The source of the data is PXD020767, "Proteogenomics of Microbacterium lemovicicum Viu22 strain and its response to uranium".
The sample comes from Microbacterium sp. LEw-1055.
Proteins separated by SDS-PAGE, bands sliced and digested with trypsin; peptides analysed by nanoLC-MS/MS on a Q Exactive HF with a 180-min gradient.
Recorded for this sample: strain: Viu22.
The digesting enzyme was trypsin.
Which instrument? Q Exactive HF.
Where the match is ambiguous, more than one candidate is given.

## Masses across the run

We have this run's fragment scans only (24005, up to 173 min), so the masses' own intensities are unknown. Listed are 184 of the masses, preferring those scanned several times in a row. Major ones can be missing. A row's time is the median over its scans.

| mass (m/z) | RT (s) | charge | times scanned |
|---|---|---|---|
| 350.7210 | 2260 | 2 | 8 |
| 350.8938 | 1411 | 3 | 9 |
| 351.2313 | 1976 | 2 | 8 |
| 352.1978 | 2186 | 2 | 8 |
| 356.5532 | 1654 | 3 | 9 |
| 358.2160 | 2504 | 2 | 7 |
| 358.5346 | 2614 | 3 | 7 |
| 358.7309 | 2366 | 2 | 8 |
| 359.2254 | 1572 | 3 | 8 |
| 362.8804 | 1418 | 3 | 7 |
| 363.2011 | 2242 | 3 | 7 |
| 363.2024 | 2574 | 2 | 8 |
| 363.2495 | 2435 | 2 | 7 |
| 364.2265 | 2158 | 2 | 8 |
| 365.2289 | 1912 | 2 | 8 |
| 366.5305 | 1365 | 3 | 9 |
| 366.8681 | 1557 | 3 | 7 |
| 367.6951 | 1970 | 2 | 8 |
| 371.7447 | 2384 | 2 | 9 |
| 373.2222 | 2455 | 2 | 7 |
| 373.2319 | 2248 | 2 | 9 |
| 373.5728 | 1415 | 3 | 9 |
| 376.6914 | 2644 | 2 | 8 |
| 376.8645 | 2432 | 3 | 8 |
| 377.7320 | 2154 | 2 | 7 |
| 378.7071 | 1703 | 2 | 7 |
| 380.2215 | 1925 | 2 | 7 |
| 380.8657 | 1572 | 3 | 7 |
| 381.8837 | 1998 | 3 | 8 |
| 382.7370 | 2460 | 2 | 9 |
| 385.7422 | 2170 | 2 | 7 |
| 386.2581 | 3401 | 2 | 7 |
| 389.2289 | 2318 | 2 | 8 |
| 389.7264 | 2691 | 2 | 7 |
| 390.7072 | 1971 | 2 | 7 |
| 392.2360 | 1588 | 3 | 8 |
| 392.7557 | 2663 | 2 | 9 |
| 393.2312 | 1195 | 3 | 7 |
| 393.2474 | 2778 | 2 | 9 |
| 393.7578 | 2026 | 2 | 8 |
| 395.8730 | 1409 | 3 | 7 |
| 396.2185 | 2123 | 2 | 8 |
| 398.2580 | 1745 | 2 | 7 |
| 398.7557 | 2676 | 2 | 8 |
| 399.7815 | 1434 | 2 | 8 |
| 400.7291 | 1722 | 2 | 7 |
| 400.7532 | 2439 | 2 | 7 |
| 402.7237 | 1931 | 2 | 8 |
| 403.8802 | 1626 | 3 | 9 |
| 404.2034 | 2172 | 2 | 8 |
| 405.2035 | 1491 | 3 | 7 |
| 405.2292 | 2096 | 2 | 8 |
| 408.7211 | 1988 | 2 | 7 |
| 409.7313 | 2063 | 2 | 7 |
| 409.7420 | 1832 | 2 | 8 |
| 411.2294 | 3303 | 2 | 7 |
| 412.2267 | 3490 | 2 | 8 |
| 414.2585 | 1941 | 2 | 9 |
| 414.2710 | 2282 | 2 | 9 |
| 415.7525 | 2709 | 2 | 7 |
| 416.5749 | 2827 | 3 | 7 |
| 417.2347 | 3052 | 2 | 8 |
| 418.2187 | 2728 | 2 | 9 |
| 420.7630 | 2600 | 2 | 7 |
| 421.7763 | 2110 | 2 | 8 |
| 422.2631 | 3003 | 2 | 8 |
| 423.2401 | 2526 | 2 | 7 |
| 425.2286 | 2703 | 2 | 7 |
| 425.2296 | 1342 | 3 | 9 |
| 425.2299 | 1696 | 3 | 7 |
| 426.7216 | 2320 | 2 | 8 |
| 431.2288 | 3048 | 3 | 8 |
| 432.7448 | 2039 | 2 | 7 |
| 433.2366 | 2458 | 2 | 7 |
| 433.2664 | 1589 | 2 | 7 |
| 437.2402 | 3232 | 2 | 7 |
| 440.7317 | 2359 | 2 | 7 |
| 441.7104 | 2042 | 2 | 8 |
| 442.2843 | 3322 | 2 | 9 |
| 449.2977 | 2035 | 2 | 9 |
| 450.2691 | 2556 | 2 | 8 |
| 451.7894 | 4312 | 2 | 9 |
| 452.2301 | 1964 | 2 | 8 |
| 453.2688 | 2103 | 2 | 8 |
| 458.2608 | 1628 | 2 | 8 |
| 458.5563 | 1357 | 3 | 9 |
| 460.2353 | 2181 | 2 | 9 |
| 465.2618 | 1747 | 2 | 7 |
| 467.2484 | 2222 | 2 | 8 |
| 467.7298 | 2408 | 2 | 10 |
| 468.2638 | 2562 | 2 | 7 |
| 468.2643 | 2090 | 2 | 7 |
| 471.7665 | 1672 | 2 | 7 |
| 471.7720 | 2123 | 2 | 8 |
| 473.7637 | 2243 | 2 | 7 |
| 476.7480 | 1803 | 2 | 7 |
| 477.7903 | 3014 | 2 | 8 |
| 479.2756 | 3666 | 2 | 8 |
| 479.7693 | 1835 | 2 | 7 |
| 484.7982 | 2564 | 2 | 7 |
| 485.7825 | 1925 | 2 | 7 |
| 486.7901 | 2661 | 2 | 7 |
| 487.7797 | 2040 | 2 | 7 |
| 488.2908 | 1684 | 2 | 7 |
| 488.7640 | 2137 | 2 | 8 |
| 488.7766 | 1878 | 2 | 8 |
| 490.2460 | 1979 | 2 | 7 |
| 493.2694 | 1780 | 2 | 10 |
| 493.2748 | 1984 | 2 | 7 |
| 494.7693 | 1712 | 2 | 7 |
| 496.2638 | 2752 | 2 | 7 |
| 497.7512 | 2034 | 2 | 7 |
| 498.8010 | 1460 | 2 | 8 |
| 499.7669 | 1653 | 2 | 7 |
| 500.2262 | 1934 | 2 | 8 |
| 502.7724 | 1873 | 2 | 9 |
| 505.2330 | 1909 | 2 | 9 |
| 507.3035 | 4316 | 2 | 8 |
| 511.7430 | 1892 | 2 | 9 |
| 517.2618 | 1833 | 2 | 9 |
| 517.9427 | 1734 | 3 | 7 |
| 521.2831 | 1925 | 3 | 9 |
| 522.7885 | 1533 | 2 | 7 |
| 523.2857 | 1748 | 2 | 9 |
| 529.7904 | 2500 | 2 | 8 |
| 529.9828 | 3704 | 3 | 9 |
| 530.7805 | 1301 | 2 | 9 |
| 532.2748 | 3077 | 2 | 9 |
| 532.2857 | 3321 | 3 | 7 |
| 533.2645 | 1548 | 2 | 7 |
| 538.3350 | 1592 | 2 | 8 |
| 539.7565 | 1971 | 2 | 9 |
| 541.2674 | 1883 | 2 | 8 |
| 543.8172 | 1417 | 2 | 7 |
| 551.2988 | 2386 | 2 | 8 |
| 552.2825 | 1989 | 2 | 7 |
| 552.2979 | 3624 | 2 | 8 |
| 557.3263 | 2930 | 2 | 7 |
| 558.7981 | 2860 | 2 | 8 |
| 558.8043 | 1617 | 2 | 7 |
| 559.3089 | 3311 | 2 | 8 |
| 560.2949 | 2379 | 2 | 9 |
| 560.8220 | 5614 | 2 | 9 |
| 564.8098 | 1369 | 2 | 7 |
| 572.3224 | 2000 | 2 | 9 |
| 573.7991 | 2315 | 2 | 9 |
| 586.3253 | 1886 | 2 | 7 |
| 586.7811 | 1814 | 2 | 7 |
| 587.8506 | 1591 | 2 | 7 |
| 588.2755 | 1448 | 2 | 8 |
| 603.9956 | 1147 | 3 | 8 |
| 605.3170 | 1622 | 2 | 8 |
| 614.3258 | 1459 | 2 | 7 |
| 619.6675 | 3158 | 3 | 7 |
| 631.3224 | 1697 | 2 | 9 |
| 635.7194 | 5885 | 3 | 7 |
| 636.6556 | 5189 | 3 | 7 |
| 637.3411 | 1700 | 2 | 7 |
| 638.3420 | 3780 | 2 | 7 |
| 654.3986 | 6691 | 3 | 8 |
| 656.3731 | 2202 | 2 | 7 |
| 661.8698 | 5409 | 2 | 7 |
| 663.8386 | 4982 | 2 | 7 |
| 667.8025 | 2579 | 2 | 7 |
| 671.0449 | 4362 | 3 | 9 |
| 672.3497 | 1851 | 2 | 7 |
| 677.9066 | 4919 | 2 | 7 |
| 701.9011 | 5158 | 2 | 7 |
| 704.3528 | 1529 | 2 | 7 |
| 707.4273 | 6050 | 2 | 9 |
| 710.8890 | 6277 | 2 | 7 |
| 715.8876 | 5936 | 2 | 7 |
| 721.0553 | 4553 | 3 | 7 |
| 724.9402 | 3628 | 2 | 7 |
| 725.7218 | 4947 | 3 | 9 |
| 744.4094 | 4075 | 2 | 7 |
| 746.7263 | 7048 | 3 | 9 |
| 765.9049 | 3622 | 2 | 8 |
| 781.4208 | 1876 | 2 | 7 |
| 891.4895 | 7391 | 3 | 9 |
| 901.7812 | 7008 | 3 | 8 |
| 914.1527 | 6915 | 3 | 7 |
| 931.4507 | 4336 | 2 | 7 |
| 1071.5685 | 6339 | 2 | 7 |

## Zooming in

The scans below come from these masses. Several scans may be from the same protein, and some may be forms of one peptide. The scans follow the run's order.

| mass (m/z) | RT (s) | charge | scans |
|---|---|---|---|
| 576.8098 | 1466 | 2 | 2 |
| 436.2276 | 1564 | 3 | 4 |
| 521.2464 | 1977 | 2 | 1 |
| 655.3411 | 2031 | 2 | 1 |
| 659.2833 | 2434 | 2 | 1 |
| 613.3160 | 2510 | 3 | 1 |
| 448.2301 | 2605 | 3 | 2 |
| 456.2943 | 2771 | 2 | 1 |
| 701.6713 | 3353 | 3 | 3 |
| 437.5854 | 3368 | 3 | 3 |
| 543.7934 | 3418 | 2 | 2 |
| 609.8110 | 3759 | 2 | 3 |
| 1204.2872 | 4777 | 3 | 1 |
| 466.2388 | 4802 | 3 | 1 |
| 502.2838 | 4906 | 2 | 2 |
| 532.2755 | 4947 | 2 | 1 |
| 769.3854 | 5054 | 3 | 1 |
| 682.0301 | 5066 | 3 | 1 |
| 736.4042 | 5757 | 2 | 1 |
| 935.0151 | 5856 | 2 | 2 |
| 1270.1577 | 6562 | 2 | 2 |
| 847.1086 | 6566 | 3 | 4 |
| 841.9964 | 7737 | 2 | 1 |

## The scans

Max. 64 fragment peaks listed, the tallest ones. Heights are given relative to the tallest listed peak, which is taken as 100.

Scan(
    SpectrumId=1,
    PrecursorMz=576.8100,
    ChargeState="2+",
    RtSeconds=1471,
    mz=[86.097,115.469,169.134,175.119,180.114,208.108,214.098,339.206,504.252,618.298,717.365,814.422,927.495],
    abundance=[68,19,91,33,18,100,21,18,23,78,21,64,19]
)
Marked peaks: 208.108 b2-H2O | 618.298 y6 | 86.097 immonium L/I | 814.422 y8 | 175.119 y1 | 504.252 y5 | 717.365 y7 | 927.495 y9 | 339.206 b3
Suggested sequence: QPLPVNGSANR, 0.99

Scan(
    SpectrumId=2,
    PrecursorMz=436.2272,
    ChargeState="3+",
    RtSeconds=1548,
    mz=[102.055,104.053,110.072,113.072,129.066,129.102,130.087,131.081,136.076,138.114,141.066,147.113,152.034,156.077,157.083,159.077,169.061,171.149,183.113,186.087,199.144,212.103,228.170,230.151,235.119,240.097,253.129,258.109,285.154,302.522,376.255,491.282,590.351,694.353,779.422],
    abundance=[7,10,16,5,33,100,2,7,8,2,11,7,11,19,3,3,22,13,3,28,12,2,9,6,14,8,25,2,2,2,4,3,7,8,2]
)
Marked peaks: 129.102 y1-H2O | 104.053 immonium M | 240.097 b2-H2O | 102.055 a1 | 147.113 y1 | 590.351 y5 | 376.255 y3 | 491.282 y4 | 130.087 y1-NH3 | 258.109 b2
Suggested sequence: EQLGTGMVDTKK, 0.90
From: Elongation factor Ts (tsf, A0A4Y3QPW3, Microbacterium testaceum)

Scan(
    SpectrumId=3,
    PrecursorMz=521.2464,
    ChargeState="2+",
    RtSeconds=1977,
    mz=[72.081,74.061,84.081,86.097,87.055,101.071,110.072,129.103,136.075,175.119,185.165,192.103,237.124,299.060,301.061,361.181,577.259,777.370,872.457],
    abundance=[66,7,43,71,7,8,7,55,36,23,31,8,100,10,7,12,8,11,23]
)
Marked peaks: 237.124 a2 | 86.097 immonium L/I | 136.075 immonium Y | 175.119 y1 | 361.181 y3 | 777.370 y7 | 577.259 y5 | 74.061 a1
Suggested sequence: TYSLTDEGR, 0.99

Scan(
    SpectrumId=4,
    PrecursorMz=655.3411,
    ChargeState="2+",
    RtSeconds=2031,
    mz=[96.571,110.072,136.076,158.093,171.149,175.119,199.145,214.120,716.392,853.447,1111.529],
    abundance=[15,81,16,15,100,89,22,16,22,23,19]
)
Marked peaks: 171.149 a2 | 175.119 y1 | 110.072 immonium H | 853.447 y7 | 199.145 b2 | 716.392 y6 | 1111.529 y9 | 158.093 y1-NH3
Suggested sequence: VVEEHVEELAR, 0.90

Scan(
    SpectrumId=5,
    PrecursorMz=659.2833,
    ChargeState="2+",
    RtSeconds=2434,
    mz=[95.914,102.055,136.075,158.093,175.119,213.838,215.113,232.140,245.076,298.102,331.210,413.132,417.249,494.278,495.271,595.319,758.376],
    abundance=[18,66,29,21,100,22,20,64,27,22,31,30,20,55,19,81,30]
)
Marked peaks: 175.119 y1 | 595.319 y5 | 102.055 a1 | 232.140 y2 | 494.278 y4 | 331.210 y3 | 758.376 y6 | 413.132 b4-H2O | 136.075 immonium Y | 245.076 internal ED | 298.102 b3-H2O | 158.093 y1-NH3 | 215.113 y2-NH3
Suggested sequence: EGEDEYTYVGR, 0.99

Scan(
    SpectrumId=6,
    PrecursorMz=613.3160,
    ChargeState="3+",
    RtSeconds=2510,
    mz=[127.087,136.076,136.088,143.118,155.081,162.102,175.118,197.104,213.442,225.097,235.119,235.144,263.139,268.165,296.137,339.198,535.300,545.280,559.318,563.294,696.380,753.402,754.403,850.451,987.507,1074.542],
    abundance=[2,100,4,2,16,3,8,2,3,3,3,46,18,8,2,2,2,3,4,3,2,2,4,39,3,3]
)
Marked peaks: 136.076 immonium Y | 235.144 a2 | 850.451 y8 | 263.139 b2 | 155.081 internal PG | 175.118 y1 | 268.165 internal PGL | 559.318 y5 | 987.507 y9 | 563.294 internal PGLASH | 1074.542 y10 | 225.097 internal SH | 235.119 internal HP | 696.380 y6 | 753.402 y7 | 197.104 internal SH-CO | 296.137 internal ASH | 127.087 internal PG-CO
Suggested sequence: VYYPGLASHPGHELAAR, 0.99

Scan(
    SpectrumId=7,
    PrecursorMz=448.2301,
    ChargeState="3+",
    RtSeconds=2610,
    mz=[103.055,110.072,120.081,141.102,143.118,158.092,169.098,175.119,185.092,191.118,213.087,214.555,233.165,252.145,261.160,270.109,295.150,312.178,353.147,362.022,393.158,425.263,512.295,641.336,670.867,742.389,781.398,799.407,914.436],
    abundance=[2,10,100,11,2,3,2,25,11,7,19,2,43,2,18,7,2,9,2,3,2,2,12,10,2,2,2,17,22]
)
Marked peaks: 120.081 immonium F | 233.165 a2 | 175.119 y1 | 914.436 y8 | 213.087 internal PD | 261.160 b2 | 799.407 y7 | 512.295 y4 | 141.102 internal AP-CO | 185.092 internal PD-CO | 641.336 y5 | 110.072 immonium H | 312.178 y2 | 270.109 internal PDG | 158.092 y1-NH3 | 169.098 internal AP | 742.389 y6 | 781.398 y7-H2O | 425.263 y3 | 295.150 y2-NH3
Suggested sequence: LFAPDGTESLHR, 0.99

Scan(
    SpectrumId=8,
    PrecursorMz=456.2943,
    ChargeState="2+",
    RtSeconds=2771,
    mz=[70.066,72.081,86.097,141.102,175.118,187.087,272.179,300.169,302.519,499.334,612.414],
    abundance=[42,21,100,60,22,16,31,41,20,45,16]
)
Marked peaks: 86.097 immonium L/I | 499.334 y4 | 70.066 immonium P | 300.169 b2 | 272.179 a2 | 175.118 y1 | 72.081 immonium V | 612.414 y5
Suggested sequence: LWIPVKR, 0.95
From: 2,3-bisphosphoglycerate-dependent phosphoglycerate mutase (gpm, A0A4Y3QIS8, Microbacterium testaceum)

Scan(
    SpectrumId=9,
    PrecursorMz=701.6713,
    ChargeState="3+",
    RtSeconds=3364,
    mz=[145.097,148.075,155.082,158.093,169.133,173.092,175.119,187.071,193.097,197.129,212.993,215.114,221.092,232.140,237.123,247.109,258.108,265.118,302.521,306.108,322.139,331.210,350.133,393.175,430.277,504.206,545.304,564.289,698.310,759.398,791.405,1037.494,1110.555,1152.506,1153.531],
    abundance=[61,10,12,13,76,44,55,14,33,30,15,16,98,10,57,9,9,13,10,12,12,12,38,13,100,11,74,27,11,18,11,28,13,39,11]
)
Marked peaks: 430.277 y4 | 221.092 internal YG | 169.133 internal PV-CO | 545.304 y5 | 145.097 a2 | 237.123 internal TY-CO | 175.119 y1 | 173.092 b2 | 350.133 internal YGE | 193.097 internal YG-CO | 197.129 internal PV | 564.289 y10++ | 759.398 y7 | 215.114 y2-NH3 | 187.071 internal GE | 393.175 b4 | 265.118 internal TY | 1110.555 y10-NH3 | 158.093 y1-NH3 | 322.139 internal TYG | 331.210 y3 | 155.082 b2-H2O | 504.206 b5-H2O | 698.310 internal PRDVDD | 232.140 y2 | 247.109 internal TY-H2O
Suggested sequence: ATYGEPVEEPRDVDDVVGR, 0.99

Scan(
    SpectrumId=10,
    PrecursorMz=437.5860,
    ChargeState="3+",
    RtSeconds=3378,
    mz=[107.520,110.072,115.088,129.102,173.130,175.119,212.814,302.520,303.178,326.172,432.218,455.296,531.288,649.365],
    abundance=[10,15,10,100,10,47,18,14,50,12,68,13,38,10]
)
Marked peaks: 432.218 y3 | 303.178 y2 | 175.119 y1 | 531.288 y4 | 455.296 b5 | 326.172 internal LPD | 649.365 b7-H2O
Suggested sequence: GGVKLPDLVEQR, 0.90

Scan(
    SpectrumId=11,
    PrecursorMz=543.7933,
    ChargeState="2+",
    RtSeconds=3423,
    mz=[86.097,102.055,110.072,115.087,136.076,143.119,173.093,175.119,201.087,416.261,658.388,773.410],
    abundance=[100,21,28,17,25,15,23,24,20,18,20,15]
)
Marked peaks: 86.097 immonium L/I | 175.119 y1 | 173.093 a2 | 102.055 immonium E | 658.388 y6 | 201.087 b2 | 416.261 y4 | 773.410 y7
Suggested sequence: AEIDEIGLAR, 0.99

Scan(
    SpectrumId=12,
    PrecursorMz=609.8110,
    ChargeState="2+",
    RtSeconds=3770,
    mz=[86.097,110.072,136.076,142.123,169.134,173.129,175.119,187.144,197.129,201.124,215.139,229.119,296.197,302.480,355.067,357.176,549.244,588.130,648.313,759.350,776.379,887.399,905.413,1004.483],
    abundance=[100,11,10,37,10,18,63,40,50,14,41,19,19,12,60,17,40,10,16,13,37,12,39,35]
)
Marked peaks: 86.097 immonium L/I | 175.119 y1 | 197.129 b2-H2O | 215.139 b2 | 187.144 a2 | 549.244 y4 | 905.413 y7 | 776.379 y6 | 1004.483 y8 | 229.119 internal VE | 296.197 b3-H2O | 173.129 internal TV-CO | 357.176 internal VEQ | 648.313 y5 | 201.124 internal TV | 759.350 y6-NH3 | 887.399 y7-H2O
Suggested sequence: LTVEQVMQDR, 0.99

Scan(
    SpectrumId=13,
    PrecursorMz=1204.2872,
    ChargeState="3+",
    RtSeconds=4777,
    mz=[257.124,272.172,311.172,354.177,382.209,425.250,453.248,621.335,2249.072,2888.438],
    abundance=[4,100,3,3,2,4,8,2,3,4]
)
Marked peaks: 272.172 y2 | 453.248 b6 | 425.250 a6 | 257.124 b4 | 354.177 b5 | 621.335 b8
Suggested sequence: AGGAPVPAGATAAVPVAGVAASADDAVAPVTETGRPTDPR, 0.60; or anything else, 0.40

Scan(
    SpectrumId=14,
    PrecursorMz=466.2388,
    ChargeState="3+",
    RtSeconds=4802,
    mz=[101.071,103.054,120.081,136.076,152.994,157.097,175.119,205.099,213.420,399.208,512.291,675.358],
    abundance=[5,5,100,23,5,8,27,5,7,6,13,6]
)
Marked peaks: 120.081 immonium F | 175.119 y1 | 136.076 immonium Y | 512.291 y4 | 399.208 y3 | 675.358 y5 | 205.099 b2
Suggested sequence: FGAADFLYISHR, 0.90
From: (2Fe-2S)-binding protein (NS220_00315, A0A147F1M7, Microbacterium testaceum)

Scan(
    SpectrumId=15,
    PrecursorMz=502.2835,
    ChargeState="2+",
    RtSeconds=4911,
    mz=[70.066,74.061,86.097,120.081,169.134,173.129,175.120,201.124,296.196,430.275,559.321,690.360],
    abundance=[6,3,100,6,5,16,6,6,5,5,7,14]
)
Marked peaks: 86.097 immonium L/I | 173.129 a2 | 690.360 y6 | 559.321 y5 | 175.120 y1 | 201.124 b2 | 430.275 y4 | 296.196 b3-H2O
Suggested sequence: LSLMEALAR, 0.99

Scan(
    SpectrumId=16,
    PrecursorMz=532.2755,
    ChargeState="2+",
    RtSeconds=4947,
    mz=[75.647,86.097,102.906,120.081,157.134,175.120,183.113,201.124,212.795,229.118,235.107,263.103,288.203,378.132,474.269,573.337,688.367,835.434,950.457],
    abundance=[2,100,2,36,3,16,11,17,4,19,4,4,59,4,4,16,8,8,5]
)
Marked peaks: 86.097 immonium L/I | 288.203 y2 | 120.081 immonium F | 229.118 b2 | 201.124 a2 | 573.337 y5 | 175.120 y1 | 835.434 y7 | 688.367 y6 | 950.457 y8 | 263.103 internal DF | 474.269 y4 | 378.132 internal DFD | 235.107 internal DF-CO
Suggested sequence: IDFDVADLR, 0.99

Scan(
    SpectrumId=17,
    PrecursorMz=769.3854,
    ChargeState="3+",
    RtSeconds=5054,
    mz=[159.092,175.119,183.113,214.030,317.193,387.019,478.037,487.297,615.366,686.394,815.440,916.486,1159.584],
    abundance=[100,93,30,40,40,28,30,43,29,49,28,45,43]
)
Marked peaks: 159.092 immonium W | 175.119 y1 | 686.394 y7 | 916.486 y9 | 487.297 y5 | 1159.584 y11 | 317.193 y3 | 183.113 b2-H2O | 815.440 y8
Suggested sequence: VTYSNPEVASVGWTEAQAVAAR, 0.90

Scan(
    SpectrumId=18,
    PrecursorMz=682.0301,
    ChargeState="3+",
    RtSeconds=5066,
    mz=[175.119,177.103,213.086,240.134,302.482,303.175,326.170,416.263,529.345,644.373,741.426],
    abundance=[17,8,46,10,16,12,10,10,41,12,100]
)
Marked peaks: 741.426 y7 | 213.086 internal PD | 529.345 y5 | 175.119 y1 | 644.373 y6 | 303.175 y3 | 416.263 y4 | 326.170 internal LPD | 177.103 a2
Suggested sequence: FGTEEQKQELLPDLLAGR, 0.90

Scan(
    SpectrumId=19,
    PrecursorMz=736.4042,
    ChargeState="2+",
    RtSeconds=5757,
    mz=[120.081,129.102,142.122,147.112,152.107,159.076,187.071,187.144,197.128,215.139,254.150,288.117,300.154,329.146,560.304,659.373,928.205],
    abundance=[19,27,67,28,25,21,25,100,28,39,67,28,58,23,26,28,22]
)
Marked peaks: 187.144 a2 | 254.150 b3-H2O | 300.154 internal GEL | 215.139 b2 | 197.128 b2-H2O | 147.112 y1 | 288.117 internal TGE | 659.373 y6 | 129.102 y1-H2O | 560.304 y5 | 187.071 internal GE | 329.146 internal VDN | 159.076 internal TG
Suggested sequence: LTGELDAIVDNIAK, 0.90

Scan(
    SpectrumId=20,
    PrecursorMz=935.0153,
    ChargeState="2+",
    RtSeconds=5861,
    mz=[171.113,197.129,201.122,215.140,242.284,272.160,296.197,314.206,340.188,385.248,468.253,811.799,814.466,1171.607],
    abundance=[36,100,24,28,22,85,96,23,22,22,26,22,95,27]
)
Marked peaks: 197.129 b2-H2O | 296.197 b3-H2O | 814.466 y7 | 272.160 internal TVA | 171.113 internal VA | 215.140 b2 | 1171.607 y10 | 201.122 internal TV | 314.206 b3 | 340.188 internal ELP | 385.248 b4
Suggested sequence: ITVAVDVDELPLEQVTK, 0.90

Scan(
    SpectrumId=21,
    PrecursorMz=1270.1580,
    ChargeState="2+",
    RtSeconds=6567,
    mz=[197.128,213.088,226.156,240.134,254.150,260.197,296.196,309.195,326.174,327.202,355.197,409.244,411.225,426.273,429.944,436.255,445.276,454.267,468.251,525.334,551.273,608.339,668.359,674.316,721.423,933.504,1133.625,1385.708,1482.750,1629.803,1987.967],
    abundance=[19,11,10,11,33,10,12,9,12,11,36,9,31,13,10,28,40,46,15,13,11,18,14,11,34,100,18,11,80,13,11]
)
Marked peaks: 933.504 y8 | 1482.750 y13 | 454.267 b5 | 445.276 y4 | 355.197 b4 | 721.423 y6 | 254.150 internal GPV | 411.225 internal PVVD | 436.255 b5-H2O | 197.128 internal PV | 1133.625 y10 | 608.339 y5 | 668.359 b7 | 426.273 a5 | 296.196 internal PVV | 327.202 a4 | 213.088 internal PD | 674.316 internal PDIYNA | 1385.708 y12 | 240.134 b3-H2O | 260.197 y2
Suggested sequence: VTGPVVDIEFPHDSIPDIYNALK, 0.99

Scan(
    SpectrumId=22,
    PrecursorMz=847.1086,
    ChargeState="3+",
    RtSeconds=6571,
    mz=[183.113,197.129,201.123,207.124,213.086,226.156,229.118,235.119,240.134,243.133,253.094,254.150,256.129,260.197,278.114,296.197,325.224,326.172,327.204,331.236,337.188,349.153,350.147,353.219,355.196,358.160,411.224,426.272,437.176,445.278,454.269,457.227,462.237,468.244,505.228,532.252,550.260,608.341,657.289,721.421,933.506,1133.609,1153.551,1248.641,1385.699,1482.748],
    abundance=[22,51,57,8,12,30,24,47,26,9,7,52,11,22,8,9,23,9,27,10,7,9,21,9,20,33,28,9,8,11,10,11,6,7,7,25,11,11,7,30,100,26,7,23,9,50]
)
Same neutral mass as scan 21, at another charge and at about the same time. Recurring here: that scan's y2, y4, y5, y6, y8, y10, y12 and y13.
Marked peaks: 933.506 y8 | 201.123 b2 | 254.150 internal GPV | 197.129 internal PV | 1482.748 y13 | 235.119 internal PH | 358.160 internal DIE | 721.421 y6 | 411.224 internal PVVD | 327.204 a4 | 1133.609 y10 | 240.134 b3-H2O | 229.118 internal DI | 1248.641 y11 | 260.197 y2 | 183.113 b2-H2O | 350.147 internal PHD | 355.196 b4 | 213.086 internal PD | 457.227 internal VDIE | 445.278 y4 | 256.129 internal TGP | 550.260 internal PHDSI | 608.341 y5 | 454.269 b5 | 331.236 y3 | 296.197 internal PVV | 326.172 internal IPD | 353.219 internal GPVV | 1385.699 y12 | 243.133 internal IE | 426.272 a5 | 207.124 internal PH-CO | 437.176 internal PHDS | 278.114 internal YN | 505.228 internal DIEF | 337.188 b4-H2O | 253.094 internal HD | 462.237 internal IYNA
Suggested sequence: VTGPVVDIEFPHDSIPDIYNALK, 0.99

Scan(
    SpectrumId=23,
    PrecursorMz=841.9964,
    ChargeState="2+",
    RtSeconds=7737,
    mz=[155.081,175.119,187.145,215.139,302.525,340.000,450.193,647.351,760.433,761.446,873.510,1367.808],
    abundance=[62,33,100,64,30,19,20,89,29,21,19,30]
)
Marked peaks: 187.145 a2 | 647.351 y5 | 215.139 b2 | 155.081 internal PG | 175.119 y1 | 1367.808 y12 | 760.433 y6 | 873.510 y7
Suggested sequence: TLTPGLNLLIPFIDR, 0.90

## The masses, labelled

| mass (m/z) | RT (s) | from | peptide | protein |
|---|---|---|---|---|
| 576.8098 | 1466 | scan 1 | QPLPVNGSANR | - |
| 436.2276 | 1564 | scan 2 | EQLGTGMVDTKK | tsf |
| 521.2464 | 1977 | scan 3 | TYSLTDEGR | - |
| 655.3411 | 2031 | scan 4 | VVEEHVEELAR | - |
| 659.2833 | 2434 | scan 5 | EGEDEYTYVGR | - |
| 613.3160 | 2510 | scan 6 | VYYPGLASHPGHELAAR | - |
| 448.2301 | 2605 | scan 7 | LFAPDGTESLHR | - |
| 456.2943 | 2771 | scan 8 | LWIPVKR | gpm |
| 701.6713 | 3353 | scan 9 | ATYGEPVEEPRDVDDVVGR | - |
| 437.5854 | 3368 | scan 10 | GGVKLPDLVEQR | - |
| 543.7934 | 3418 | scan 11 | AEIDEIGLAR | - |
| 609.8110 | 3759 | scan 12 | LTVEQVMQDR | - |
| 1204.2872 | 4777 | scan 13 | AGGAPVPAGATAAVPVAGVAASADDAVAPVTETGRPTDPR (uncertain) | - |
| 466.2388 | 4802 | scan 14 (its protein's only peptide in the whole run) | FGAADFLYISHR | (2Fe-2S)-binding protein (A0A147F1M7) (rests on one peptide) |
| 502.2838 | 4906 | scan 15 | LSLMEALAR | - |
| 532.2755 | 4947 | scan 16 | IDFDVADLR | - |
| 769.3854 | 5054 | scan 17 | VTYSNPEVASVGWTEAQAVAAR | - |
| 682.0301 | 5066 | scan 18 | FGTEEQKQELLPDLLAGR | - |
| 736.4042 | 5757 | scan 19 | LTGELDAIVDNIAK | - |
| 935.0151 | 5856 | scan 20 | ITVAVDVDELPLEQVTK | - |
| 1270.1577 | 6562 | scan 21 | VTGPVVDIEFPHDSIPDIYNALK | - |
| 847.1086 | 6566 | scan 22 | VTGPVVDIEFPHDSIPDIYNALK | - |
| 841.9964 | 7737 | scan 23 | TLTPGLNLLIPFIDR | - |